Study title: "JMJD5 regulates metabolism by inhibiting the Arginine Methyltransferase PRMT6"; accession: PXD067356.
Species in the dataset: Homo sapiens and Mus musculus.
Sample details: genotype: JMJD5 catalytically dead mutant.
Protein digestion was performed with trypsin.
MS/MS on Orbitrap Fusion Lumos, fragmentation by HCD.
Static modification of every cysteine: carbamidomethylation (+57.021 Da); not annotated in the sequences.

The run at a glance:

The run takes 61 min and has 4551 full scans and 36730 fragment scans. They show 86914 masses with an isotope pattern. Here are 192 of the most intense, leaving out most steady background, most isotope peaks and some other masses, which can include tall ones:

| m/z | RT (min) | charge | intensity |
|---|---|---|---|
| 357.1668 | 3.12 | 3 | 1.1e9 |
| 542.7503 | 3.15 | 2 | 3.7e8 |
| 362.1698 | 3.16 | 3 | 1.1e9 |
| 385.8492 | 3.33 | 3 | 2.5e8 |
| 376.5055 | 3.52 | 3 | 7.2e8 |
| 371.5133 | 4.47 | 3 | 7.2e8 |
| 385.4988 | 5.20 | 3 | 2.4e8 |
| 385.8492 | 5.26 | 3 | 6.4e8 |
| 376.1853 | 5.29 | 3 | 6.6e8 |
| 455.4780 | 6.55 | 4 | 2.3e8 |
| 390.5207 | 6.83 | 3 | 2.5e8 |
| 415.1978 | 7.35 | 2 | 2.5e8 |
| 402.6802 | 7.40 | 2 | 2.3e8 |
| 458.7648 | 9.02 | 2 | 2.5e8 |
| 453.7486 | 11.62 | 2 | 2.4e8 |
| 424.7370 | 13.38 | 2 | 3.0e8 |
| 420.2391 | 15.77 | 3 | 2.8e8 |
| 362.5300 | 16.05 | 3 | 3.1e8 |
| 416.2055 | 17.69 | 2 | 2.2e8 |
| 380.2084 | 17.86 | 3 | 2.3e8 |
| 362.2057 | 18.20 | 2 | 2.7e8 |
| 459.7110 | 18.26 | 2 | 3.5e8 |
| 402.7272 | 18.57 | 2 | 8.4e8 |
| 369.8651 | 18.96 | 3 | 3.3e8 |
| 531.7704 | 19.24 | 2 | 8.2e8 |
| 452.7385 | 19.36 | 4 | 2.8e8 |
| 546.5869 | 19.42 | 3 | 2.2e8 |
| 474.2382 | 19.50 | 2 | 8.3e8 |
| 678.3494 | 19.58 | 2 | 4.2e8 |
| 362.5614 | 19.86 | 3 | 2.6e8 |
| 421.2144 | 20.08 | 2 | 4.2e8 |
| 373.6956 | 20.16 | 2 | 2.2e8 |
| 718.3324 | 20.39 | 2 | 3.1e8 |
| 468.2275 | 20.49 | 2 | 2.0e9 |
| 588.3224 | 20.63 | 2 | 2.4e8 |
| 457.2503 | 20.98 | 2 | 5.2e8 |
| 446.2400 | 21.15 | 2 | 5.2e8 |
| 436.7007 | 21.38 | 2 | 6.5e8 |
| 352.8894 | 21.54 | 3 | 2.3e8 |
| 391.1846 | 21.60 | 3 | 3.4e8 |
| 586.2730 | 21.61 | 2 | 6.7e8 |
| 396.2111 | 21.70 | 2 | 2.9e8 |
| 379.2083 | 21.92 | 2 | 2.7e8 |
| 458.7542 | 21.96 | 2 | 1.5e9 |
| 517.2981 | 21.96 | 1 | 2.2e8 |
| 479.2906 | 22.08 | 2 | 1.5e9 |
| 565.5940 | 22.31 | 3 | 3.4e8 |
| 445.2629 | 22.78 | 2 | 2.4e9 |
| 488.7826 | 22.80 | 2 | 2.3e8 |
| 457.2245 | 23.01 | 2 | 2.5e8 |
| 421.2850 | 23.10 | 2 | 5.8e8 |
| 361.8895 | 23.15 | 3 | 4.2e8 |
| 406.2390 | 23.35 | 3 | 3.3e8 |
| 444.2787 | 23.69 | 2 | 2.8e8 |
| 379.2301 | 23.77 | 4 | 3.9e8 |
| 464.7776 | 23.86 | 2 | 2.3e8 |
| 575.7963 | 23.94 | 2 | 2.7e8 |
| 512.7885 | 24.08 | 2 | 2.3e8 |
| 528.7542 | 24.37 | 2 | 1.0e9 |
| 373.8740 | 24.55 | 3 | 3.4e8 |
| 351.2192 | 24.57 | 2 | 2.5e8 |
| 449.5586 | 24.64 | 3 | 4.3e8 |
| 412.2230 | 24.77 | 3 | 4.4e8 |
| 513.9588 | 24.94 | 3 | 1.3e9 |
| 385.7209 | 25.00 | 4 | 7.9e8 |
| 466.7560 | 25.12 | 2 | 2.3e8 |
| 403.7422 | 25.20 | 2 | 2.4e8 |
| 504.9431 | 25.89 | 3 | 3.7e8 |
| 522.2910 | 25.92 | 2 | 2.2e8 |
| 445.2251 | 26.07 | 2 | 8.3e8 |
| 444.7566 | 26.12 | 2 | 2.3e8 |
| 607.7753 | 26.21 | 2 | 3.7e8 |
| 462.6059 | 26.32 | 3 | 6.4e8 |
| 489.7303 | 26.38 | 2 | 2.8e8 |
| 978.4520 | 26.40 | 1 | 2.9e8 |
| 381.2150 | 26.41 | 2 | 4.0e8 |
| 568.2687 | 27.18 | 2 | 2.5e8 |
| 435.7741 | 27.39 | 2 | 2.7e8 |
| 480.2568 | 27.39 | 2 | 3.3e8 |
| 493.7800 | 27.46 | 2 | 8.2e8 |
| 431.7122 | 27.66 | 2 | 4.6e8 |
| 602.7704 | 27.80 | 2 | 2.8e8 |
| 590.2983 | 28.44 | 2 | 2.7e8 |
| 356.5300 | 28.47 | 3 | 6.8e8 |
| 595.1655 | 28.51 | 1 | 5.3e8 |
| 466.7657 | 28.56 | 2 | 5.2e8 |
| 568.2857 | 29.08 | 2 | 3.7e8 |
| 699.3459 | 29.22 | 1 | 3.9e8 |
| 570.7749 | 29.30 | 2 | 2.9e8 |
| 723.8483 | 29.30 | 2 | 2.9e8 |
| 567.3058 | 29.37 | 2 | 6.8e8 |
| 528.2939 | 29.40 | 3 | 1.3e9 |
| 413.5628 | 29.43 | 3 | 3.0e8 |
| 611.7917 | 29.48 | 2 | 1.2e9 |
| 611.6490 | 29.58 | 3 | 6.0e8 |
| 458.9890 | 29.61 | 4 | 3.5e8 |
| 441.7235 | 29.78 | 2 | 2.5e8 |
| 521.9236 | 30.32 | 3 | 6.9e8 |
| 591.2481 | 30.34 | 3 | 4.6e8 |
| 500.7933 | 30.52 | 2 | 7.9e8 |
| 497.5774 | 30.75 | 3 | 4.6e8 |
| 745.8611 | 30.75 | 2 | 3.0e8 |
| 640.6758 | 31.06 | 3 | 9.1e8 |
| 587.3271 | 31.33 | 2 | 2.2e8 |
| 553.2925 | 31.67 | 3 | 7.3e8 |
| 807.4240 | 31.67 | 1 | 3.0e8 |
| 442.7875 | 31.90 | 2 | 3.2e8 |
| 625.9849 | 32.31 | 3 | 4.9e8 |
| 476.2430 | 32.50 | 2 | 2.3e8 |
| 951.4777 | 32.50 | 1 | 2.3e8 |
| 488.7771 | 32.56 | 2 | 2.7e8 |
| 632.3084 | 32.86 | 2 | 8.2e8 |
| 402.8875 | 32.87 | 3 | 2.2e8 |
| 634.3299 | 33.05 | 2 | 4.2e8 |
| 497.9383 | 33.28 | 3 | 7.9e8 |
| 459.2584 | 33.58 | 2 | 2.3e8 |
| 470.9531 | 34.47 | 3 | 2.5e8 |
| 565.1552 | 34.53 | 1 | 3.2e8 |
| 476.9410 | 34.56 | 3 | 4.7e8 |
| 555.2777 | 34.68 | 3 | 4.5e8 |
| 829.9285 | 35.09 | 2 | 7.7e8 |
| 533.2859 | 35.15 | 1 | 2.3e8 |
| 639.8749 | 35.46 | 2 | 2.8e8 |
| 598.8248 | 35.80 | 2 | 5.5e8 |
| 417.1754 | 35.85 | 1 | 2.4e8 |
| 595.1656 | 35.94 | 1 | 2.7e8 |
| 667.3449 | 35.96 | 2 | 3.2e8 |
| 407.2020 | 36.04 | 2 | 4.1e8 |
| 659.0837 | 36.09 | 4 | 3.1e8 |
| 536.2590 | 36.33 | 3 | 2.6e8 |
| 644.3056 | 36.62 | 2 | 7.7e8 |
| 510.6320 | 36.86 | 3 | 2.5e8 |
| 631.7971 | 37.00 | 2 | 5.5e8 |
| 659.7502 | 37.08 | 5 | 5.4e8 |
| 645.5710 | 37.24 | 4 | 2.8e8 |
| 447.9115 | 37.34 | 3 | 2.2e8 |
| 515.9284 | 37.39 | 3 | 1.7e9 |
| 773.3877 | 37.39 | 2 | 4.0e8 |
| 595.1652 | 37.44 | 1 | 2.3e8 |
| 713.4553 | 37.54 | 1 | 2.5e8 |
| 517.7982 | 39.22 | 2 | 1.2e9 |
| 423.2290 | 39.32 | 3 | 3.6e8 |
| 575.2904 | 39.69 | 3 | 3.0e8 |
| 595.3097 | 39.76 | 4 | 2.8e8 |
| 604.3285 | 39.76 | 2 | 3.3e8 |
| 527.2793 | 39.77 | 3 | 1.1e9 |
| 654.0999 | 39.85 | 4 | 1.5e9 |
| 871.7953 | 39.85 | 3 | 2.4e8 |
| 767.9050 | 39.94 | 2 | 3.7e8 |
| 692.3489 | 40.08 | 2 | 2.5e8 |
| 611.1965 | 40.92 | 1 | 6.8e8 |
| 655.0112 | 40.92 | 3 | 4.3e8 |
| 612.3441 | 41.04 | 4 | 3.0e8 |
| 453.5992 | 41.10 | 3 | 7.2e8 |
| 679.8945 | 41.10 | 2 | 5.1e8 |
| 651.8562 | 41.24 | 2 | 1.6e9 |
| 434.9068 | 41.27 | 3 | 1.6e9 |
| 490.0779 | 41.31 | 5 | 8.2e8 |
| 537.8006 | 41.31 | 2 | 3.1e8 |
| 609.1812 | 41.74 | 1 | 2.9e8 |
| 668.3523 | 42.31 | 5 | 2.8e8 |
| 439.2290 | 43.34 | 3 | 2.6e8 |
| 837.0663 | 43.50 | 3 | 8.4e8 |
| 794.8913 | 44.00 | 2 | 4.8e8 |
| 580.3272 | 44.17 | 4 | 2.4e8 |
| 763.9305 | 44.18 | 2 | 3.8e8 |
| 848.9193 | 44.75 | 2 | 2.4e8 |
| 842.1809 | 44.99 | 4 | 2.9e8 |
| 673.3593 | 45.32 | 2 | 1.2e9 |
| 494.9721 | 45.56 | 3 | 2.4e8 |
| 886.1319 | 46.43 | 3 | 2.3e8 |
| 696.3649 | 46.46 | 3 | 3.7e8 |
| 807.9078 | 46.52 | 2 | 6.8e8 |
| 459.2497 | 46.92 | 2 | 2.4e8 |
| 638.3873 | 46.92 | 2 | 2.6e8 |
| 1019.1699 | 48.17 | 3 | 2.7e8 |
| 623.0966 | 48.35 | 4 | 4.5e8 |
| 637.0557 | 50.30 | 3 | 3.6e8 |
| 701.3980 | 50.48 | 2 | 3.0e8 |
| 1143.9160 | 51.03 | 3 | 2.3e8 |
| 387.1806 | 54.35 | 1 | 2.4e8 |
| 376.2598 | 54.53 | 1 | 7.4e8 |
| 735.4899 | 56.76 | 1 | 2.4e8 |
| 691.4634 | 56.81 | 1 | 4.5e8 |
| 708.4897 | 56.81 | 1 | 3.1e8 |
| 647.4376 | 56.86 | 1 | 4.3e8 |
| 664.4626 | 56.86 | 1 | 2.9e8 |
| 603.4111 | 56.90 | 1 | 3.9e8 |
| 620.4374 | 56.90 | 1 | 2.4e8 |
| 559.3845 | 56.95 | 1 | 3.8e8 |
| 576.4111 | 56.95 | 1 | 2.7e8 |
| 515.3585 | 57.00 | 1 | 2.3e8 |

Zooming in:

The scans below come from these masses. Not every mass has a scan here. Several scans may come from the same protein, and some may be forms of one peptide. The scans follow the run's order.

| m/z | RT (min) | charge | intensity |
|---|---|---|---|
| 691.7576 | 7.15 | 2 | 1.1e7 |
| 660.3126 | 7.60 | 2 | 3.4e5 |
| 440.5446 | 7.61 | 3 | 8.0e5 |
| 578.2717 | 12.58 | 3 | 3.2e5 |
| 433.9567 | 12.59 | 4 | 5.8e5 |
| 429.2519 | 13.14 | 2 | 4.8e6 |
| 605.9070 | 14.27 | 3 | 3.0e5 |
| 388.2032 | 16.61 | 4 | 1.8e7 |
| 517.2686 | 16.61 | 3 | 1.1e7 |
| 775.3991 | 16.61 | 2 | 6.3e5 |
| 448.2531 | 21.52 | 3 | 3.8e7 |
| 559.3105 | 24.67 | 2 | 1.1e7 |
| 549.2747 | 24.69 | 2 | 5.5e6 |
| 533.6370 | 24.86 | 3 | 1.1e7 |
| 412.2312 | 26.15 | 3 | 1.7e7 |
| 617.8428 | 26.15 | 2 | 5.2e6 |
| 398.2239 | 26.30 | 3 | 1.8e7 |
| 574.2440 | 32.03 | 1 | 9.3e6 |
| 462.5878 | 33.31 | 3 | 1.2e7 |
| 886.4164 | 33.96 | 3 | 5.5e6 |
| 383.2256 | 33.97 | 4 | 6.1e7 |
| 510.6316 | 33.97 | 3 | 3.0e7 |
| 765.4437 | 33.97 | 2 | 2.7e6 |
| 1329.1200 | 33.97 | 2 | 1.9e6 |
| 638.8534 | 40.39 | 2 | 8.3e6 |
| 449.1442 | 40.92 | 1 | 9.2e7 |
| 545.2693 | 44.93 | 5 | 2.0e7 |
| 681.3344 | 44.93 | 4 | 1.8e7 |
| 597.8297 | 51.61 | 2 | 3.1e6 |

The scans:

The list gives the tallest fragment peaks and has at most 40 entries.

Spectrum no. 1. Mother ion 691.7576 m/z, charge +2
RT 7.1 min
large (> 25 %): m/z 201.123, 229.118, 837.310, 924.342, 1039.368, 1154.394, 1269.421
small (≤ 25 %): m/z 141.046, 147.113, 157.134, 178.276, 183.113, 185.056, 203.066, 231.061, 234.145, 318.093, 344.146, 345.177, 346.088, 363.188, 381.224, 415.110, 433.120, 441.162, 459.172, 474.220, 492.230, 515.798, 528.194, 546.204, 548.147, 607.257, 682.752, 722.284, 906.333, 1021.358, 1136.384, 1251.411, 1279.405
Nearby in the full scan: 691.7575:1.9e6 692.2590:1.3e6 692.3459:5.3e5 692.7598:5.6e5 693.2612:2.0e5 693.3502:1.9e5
Proposed sequence: LDDDSDDDEESK
Confidence: high
Also possible: none
Source protein: Splicing factor, suppressor of white-apricot homolog (SFSWAP, Q12872)
Assigned peaks:
147.113	y1
234.145	y2
363.188	y3
492.230	y4
607.257	y5
722.284	y6
837.310	y7
924.342	y8
1039.368	y9
1154.394	y10
1269.421	y11
229.118	b2
344.146	b3
459.172	b4
546.204	b5
345.177	y3-H2O
474.220	y4-H2O
906.333	y8-H2O
1021.358	y9-H2O
1136.384	y10-H2O
1251.411	y11-H2O
441.162	b4-H2O
528.194	b5-H2O
201.123	a2
682.752	parent-H2O^2+
185.056	internal DS-H2O
203.066	internal DS
231.061	internal DD
318.093	internal DDS
346.088	internal DDD
433.120	internal DDDS

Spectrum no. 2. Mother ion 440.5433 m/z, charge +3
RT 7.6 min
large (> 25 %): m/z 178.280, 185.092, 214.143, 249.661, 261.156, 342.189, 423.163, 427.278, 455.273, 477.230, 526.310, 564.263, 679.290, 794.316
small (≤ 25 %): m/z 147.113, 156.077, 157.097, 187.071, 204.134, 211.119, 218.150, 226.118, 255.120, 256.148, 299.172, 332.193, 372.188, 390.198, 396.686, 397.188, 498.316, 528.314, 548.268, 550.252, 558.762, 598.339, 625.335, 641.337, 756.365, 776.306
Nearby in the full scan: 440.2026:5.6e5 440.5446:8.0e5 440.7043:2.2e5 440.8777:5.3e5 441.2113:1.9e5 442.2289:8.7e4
Proposed sequence: ARNLADDSSENK
Confidence: high
Also possible: none
Source protein: Replication factor C subunit 1 (RFC1, P35251)
Assigned peaks:
147.113	y1
261.156	y2
390.198	y3
477.230	y4
564.263	y5
679.290	y6
794.316	y7
342.189	b3
455.273	b4
526.310	b5
641.337	b6
756.365	b7
372.188	y3-H2O
776.306	y7-H2O
211.119	b2-NH3
427.278	a4
498.316	a5
187.071	internal AD
299.172	internal NLA

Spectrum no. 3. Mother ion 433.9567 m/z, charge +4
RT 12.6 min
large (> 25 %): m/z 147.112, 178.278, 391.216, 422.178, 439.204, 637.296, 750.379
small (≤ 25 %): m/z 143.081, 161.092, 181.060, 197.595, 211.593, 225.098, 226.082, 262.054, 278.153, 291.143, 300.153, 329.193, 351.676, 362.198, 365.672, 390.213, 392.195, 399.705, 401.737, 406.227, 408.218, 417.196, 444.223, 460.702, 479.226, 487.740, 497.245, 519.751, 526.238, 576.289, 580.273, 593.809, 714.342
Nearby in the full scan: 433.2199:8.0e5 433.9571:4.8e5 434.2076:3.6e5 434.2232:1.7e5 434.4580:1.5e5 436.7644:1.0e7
Proposed sequence: ENGRSTNSHLGTSNMK
Confidence: high
Also possible: none
Source protein: Replication factor C subunit 1 (RFC1, P35251)
Assigned peaks:
147.112	y1
278.153	y2
392.195	y3
479.226	y4
580.273	y5
637.296	y6
750.379	y7
444.223	y8^2+
487.740	y9^2+
497.245	y14^3+
226.082	b2-H2O
439.204	b4-H2O
526.238	b5-H2O

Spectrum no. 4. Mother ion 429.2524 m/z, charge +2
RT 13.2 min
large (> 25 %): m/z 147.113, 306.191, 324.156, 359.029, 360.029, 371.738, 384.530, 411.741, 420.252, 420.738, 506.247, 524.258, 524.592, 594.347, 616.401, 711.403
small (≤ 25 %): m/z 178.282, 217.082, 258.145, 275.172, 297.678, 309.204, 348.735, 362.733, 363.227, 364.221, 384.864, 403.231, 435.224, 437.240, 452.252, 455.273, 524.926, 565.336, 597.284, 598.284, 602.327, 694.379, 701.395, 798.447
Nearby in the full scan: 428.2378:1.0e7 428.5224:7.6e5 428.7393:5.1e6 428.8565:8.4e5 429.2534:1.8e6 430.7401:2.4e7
Proposed sequence: RGQLQQK
Confidence: low
Also possible: QRVAQQK - very low
The evidence is split between these peptides.
Assigned peaks, assuming the first:
147.113	y1
275.172	y2
403.231	y3
701.395	y6
455.273	b4
258.145	y2-NH3
420.738	parent-NH3^2+

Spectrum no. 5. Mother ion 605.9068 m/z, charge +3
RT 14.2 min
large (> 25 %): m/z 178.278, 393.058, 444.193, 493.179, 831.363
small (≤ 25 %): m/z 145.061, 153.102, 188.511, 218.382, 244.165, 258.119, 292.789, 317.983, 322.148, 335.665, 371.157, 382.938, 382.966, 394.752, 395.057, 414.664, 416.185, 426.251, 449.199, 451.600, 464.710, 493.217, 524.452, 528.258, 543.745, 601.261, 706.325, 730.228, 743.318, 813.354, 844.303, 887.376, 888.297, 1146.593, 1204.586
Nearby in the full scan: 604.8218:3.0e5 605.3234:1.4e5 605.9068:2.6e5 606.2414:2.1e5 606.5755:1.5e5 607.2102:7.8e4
Proposed sequence: KFDHESSPGTDEDKS(ph)G
Confidence: fairly high
Also possible: none
Source protein: Peptidyl-prolyl cis-trans isomerase G (PPIG, Q13427)
Assigned peaks:
730.228	y6
888.297	y8
493.179	y9^2+
844.303	y15^2+
528.258	b4
831.363	b7
416.185	b7^2+
464.710	b8^2+
493.217	b9^2+
543.745	b10^2+
601.261	b11^2+
145.061	y2-H3PO4
887.376	y9-H3PO4
444.193	y9-H3PO4^2+
813.354	b7-H2O
371.157	internal PGTD

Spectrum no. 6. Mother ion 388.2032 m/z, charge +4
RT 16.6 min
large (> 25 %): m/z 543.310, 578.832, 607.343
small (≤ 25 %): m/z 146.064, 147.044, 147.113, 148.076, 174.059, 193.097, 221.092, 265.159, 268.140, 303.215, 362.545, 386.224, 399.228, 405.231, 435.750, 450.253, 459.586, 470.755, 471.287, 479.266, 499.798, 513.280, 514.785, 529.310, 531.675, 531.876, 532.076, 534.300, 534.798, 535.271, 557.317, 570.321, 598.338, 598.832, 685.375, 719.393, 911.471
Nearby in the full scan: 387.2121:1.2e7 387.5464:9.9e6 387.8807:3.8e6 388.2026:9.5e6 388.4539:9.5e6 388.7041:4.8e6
Proposed sequence: (ac)-MYGASGGRAKPERK
Confidence: high
Also possible: none
Source protein: Splicing factor, suppressor of white-apricot homolog (SFSWAP, Q12872)
Assigned peaks:
147.113	y1
303.215	y2
529.310	y4
265.159	y4^2+
471.287	y8^2+
499.798	y9^2+
543.310	y10^2+
362.545	y10^3+
578.832	y11^2+
386.224	y11^3+
607.343	y12^2+
405.231	y12^3+
459.586	y13^3+
174.059	b1
534.798	y10-NH3^2+
570.321	y11-NH3^2+
598.338	y12-H2O^2+
598.832	y12-NH3^2+
146.064	a1
193.097	internal YG-CO
221.092	internal YG

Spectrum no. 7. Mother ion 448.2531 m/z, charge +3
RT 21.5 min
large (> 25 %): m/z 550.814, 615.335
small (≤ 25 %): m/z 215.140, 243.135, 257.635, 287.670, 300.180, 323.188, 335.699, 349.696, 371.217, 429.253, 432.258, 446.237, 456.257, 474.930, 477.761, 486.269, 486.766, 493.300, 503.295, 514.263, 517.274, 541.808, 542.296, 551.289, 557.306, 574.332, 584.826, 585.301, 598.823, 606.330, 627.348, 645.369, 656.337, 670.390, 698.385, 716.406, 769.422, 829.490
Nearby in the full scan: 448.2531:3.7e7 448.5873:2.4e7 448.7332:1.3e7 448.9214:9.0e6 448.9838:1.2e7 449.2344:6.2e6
Proposed sequence: LEDRLAAAAREK
Confidence: high
Also possible: none
Source protein: Splicing factor, suppressor of white-apricot homolog (SFSWAP, Q12872)
Assigned peaks:
432.258	y3
503.295	y4
574.332	y5
287.670	y5^2+
645.369	y6
323.188	y6^2+
716.406	y7
829.490	y8
493.300	y9^2+
550.814	y10^2+
615.335	y11^2+
243.135	b2
514.263	b4
257.635	b4^2+
627.348	b5
698.385	b6
349.696	b6^2+
769.422	b7
598.823	b11^2+
486.269	y4-NH3
557.306	y5-NH3
541.808	y10-H2O^2+
542.296	y10-NH3^2+
606.330	y11-H2O^2+
215.140	a2
670.390	a6
456.257	internal DRLA

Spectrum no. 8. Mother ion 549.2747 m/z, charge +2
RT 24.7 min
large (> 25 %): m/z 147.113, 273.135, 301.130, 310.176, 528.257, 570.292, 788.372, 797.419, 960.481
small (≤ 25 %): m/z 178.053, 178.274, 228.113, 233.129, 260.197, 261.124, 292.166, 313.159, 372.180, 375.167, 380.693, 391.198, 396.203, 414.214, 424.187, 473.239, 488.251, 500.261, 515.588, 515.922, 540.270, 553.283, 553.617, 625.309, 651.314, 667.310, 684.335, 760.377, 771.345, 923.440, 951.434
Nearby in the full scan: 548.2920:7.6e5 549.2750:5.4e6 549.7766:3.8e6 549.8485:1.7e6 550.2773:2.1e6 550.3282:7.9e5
Proposed sequence: HYLNPYYK
Confidence: high
Also possible: none
Source protein: Splicing factor, suppressor of white-apricot homolog (SFSWAP, Q12872)
Assigned peaks:
147.113	y1
310.176	y2
473.239	y3
570.292	y4
684.335	y5
797.419	y6
960.481	y7
301.130	b2
414.214	b3
528.257	b4
625.309	b5
313.159	b5^2+
788.372	b6
951.434	b7
292.166	y2-H2O
667.310	y5-NH3
396.203	b3-H2O
771.345	b6-NH3
273.135	a2
500.261	a4
760.377	a6
923.440	a7
540.270	parent-H2O^2+
233.129	internal PY-CO
261.124	internal PY
375.167	internal NPY
391.198	internal YLN
424.187	internal PYY
488.251	internal YLNP

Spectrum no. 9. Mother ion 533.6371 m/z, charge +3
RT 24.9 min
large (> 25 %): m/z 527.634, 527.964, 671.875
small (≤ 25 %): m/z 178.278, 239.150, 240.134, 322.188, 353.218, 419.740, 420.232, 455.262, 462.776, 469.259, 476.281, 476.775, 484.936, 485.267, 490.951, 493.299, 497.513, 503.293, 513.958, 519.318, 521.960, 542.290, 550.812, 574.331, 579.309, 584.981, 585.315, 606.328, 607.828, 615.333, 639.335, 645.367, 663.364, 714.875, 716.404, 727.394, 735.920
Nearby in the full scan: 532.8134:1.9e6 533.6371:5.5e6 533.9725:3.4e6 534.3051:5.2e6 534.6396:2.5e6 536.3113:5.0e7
Relative to scan 7, the neutral mass is about 256.15 Da heavier. Recurring here: that scan's y4, y5, y6, y7, y9^2+, y10^2+ and y11^2+.
Proposed sequence: QKLEDRLAAAAREK
Confidence: high
Also possible: none
Source protein: Splicing factor, suppressor of white-apricot homolog (SFSWAP, Q12872)
Assigned peaks:
503.293	y4
574.331	y5
645.367	y6
716.404	y7
493.299	y9^2+
550.812	y10^2+
615.333	y11^2+
671.875	y12^2+
735.920	y13^2+
490.951	y13^3+
606.328	y11-H2O^2+
663.364	y12-NH3^2+
239.150	b2-H2O
240.134	b2-NH3
353.218	b3-NH3
469.259	b8-NH3^2+
527.634	parent-H2O^3+
527.964	parent-NH3^3+

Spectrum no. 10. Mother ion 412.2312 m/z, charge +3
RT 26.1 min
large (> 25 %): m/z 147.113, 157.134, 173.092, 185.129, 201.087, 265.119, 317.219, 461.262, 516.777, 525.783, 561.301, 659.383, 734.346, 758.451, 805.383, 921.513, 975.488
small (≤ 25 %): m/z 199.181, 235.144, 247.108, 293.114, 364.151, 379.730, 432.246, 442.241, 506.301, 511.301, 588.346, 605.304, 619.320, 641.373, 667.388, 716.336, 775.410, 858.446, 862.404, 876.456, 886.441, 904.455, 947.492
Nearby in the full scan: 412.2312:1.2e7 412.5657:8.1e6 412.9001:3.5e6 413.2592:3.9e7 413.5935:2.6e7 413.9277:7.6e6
Proposed sequence: LAEYVARN(deam)GLK
Confidence: high
Also possible: none
Source protein: Splicing factor, suppressor of white-apricot homolog (SFSWAP, Q12872)
Assigned peaks:
147.113	y1
317.219	y3
432.246	y4
588.346	y5
659.383	y6
758.451	y7
379.730	y7^2+
921.513	y8
461.262	y8^2+
525.783	y9^2+
561.301	y10^2+
185.129	b2
975.488	b9
516.777	y9-H2O^2+
157.134	a2
947.492	a9
173.092	internal AE-CO
201.087	internal AE
265.119	internal EY-CO
293.114	internal EY
364.151	internal AEY
442.241	internal VARN(deam)

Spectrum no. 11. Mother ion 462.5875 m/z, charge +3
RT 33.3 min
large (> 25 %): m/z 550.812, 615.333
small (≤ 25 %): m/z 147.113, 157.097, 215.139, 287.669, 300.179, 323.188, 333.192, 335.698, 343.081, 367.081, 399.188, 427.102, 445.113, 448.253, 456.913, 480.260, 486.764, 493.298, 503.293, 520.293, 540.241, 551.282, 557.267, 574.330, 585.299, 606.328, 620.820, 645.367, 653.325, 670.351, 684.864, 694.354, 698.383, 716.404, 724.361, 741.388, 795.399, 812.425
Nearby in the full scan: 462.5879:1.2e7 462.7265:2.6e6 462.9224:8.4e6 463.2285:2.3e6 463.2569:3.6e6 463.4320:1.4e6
Compared with scan 7, this peptide measures about 43.00 Da heavier. Shared peaks include scan 7's y5, y5^2+, y6, y6^2+, y7, y9^2+, y10^2+ and y11^2+. Moved by the same mass: scan 7's b4 to 557.267, b5 to 670.351, b6 to 741.388, b7 to 812.425.
Proposed sequence: (carb)-LEDRLAAAAREK
Confidence: fairly high
Also possible: none
Source protein: Splicing factor, suppressor of white-apricot homolog (SFSWAP, Q12872)
Assigned peaks:
147.113	y1
503.293	y4
574.330	y5
287.669	y5^2+
645.367	y6
323.188	y6^2+
716.404	y7
493.298	y9^2+
550.812	y10^2+
615.333	y11^2+
157.097	b1
557.267	b4
670.351	b5
741.388	b6
812.425	b7
606.328	y11-H2O^2+
540.241	b4-NH3
653.325	b5-NH3
724.361	b6-NH3
795.399	b7-NH3
456.913	parent-NH3^3+

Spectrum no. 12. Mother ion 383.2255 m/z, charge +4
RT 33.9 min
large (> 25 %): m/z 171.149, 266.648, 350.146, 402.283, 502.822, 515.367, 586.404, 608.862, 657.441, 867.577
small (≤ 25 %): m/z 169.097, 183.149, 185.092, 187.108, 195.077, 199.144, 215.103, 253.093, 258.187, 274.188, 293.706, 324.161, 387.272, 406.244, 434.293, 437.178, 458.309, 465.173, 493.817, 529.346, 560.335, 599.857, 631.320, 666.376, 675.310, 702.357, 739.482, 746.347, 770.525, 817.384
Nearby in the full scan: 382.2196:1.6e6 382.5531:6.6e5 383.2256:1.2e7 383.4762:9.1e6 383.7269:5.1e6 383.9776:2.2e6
Proposed sequence: VVDPDHPLAALVRK
Confidence: high
Also possible: none
Source protein: Splicing factor, suppressor of white-apricot homolog (SFSWAP, Q12872)
Assigned peaks:
402.283	y3
515.367	y4
258.187	y4^2+
586.404	y5
293.706	y5^2+
657.441	y6
770.525	y7
867.577	y8
434.293	y8^2+
502.822	y9^2+
560.335	y10^2+
608.862	y11^2+
406.244	y11^3+
666.376	y12^2+
199.144	b2
599.857	y11-H2O^2+
171.149	a2
187.108	internal VD-CO
215.103	internal VD
253.093	internal DH
350.146	internal PDH
465.173	internal DPDH
631.320	internal PDHPLA

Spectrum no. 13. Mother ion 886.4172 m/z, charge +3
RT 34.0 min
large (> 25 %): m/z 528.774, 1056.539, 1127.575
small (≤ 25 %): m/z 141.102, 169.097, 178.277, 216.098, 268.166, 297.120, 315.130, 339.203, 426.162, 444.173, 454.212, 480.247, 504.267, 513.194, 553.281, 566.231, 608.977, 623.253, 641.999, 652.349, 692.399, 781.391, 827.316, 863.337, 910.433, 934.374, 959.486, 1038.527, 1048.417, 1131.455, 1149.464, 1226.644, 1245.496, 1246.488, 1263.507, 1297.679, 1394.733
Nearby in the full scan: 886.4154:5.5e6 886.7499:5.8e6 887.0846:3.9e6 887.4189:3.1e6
Proposed sequence: EGQESSSSAANTNPAVAPPCVVVEEK
Confidence: high
Also possible: none
Source protein: Splicing factor, suppressor of white-apricot homolog (SFSWAP, Q12872)
Assigned peaks:
504.267	y4
959.486	y8
480.247	y8^2+
1056.539	y9
528.774	y9^2+
1127.575	y10
1226.644	y11
1297.679	y12
1394.733	y13
315.130	b3
444.173	b4
863.337	b9
934.374	b10
1048.417	b11
1149.464	b12
1263.507	b13
1038.527	y9-H2O
297.120	b3-H2O
426.162	b4-H2O
513.194	b5-H2O
1131.455	b12-H2O
1245.496	b13-H2O
1246.488	b13-NH3
141.102	internal PA-CO
169.097	internal PA
216.098	internal NT
268.166	internal PAV
339.203	internal PAVA
454.212	internal PPCV
553.281	internal PPCVV
652.349	internal PPCVVV

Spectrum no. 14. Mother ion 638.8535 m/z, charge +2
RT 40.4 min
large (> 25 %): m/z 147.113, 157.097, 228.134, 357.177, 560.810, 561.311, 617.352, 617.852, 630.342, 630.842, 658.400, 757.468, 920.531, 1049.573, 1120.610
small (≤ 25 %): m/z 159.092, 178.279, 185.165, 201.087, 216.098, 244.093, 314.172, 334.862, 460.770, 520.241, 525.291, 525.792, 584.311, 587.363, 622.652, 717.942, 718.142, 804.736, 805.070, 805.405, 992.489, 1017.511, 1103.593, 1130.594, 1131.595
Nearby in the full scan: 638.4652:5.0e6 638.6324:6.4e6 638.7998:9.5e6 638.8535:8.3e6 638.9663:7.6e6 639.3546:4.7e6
Proposed sequence: (carb)-LAEYVARNGLK
Confidence: fairly high
Also possible: none
Source protein: Splicing factor, suppressor of white-apricot homolog (SFSWAP, Q12872)
Assigned peaks:
147.113	y1
587.363	y5
658.400	y6
757.468	y7
920.531	y8
460.770	y8^2+
1049.573	y9
525.291	y9^2+
1120.610	y10
560.810	y10^2+
157.097	b1
228.134	b2
357.177	b3
520.241	b4
1017.511	b9
1130.594	b10
1103.593	y10-NH3
630.342	parent-NH3^2+
201.087	internal AE
525.792	y9^2+ isotope
561.311	y10^2+ isotope
630.842	parent-NH3^2+ isotope
1131.595	b10 isotope

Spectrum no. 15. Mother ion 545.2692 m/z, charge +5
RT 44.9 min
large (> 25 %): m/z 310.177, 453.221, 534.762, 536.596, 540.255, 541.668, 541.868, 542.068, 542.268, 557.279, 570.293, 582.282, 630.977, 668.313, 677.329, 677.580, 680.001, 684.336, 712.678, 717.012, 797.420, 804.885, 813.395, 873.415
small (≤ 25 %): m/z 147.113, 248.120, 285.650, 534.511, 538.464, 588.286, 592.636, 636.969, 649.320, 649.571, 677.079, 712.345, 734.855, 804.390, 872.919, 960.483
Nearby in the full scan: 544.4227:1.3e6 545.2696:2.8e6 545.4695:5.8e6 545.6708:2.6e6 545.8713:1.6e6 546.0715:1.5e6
Relative to scan 8, the neutral mass is about 1624.77 Da heavier. Recurring here: that scan's y1, y2, y4, y5, y6 and y7.
Proposed sequence: QARNSQFDFLRFDHYLNPYYK
Confidence: high
Also possible: none
Source protein: Splicing factor, suppressor of white-apricot homolog (SFSWAP, Q12872)
Assigned peaks:
147.113	y1
310.177	y2
570.293	y4
285.650	y4^2+
684.336	y5
797.420	y6
960.483	y7
592.636	y13^3+
630.977	y14^3+
680.001	y15^3+
557.279	b5
813.395	b13^2+
588.286	b14^3+
453.221	b4-NH3
540.255	b5-NH3
668.313	b6-NH3
804.390	b13-H2O^2+
804.885	b13-NH3^2+
872.919	b14-H2O^2+
873.415	b14-NH3^2+
541.668	parent-H2O^5+
541.868	parent-NH3^5+
542.068	parent-NH3^5+ isotope
542.268	parent-NH3^5+ 2nd isotope

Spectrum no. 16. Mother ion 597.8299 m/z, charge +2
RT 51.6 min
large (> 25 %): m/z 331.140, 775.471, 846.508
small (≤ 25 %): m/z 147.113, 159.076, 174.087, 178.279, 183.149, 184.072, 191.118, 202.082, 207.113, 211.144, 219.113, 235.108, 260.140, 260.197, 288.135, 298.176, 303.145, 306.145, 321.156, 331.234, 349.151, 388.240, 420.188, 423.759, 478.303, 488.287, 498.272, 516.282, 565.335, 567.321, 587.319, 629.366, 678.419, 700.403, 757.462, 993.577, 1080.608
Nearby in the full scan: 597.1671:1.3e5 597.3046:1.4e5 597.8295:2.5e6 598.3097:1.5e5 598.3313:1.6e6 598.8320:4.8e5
Proposed sequence: (carb)-ASFAPISFAIK
Confidence: fairly high
Also possible: none
Source protein: Splicing factor, suppressor of white-apricot homolog (SFSWAP, Q12872)
Assigned peaks:
147.113	y1
260.197	y2
331.234	y3
478.303	y4
565.335	y5
678.419	y6
775.471	y7
388.240	y7^2+
846.508	y8
423.759	y8^2+
993.577	y9
1080.608	y10
202.082	b2
349.151	b3
420.188	b4
757.462	y7-H2O
488.287	y9-H2O^2+
184.072	b2-H2O
331.140	b3-H2O
174.087	a2
321.156	a3
183.149	internal PI-CO
191.118	internal FA-CO
207.113	internal SF-CO
211.144	internal PI
219.113	internal FA
235.108	internal SF
288.135	internal SFA-H2O
298.176	internal PIS
306.145	internal SFA
516.282	internal PISFA
629.366	internal PISFAI

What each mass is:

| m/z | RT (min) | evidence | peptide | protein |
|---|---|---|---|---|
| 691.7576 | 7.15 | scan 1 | LDDDSDDDEESK | SFSWAP |
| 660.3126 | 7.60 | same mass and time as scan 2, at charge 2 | ARNLADDSSENK | RFC1 |
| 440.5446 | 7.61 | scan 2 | ARNLADDSSENK | RFC1 |
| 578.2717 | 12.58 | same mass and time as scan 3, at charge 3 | ENGRSTNSHLGTSNMK | RFC1 |
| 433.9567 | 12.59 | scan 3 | ENGRSTNSHLGTSNMK | RFC1 |
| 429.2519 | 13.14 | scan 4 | RGQLQQK (only a guess) | - |
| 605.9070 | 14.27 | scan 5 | KFDHESSPGTDEDKS(ph)G | PPIG |
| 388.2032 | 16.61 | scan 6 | (ac)-MYGASGGRAKPERK | SFSWAP |
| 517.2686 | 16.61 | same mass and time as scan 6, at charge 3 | (ac)-MYGASGGRAKPERK | SFSWAP |
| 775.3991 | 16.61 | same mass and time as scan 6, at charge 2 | (ac)-MYGASGGRAKPERK | SFSWAP |
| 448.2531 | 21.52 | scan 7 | LEDRLAAAAREK | SFSWAP |
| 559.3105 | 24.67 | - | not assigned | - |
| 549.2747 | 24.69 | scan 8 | HYLNPYYK | SFSWAP |
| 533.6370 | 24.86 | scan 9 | QKLEDRLAAAAREK | SFSWAP |
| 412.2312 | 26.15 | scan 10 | LAEYVARN(deam)GLK | SFSWAP |
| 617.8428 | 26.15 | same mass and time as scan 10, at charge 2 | LAEYVARN(deam)GLK | SFSWAP |
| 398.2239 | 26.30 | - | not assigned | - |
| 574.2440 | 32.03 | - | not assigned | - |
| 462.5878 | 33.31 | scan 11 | (carb)-LEDRLAAAAREK | SFSWAP |
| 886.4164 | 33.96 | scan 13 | EGQESSSSAANTNPAVAPPCVVVEEK | SFSWAP |
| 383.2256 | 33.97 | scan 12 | VVDPDHPLAALVRK | SFSWAP |
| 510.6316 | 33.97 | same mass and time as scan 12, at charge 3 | VVDPDHPLAALVRK | SFSWAP |
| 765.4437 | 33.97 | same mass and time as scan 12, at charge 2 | VVDPDHPLAALVRK | SFSWAP |
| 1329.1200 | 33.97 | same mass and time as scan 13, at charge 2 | EGQESSSSAANTNPAVAPPCVVVEEK | SFSWAP |
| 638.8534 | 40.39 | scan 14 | (carb)-LAEYVARNGLK | SFSWAP |
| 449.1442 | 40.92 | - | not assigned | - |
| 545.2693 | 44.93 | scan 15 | QARNSQFDFLRFDHYLNPYYK | SFSWAP |
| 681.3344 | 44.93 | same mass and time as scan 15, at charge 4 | QARNSQFDFLRFDHYLNPYYK | SFSWAP |
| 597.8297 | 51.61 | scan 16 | (carb)-ASFAPISFAIK | SFSWAP |

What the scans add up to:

- Scans 1, 6, 7, 8, 9, 10, 11, 12, 13, 14, 15 and 16: 10 peptides of Splicing factor, suppressor of white-apricot homolog (SFSWAP, Q12872). These scans cover residues 1-14, 234-254, 319-332, 463-473, 574-584, 600-637 and 653-666 of its 951 residues.
- Scans 2 and 3: 2 peptides of Replication factor C subunit 1 (RFC1, P35251). These scans cover residues 127-142 and 569-580 of its 1148 residues.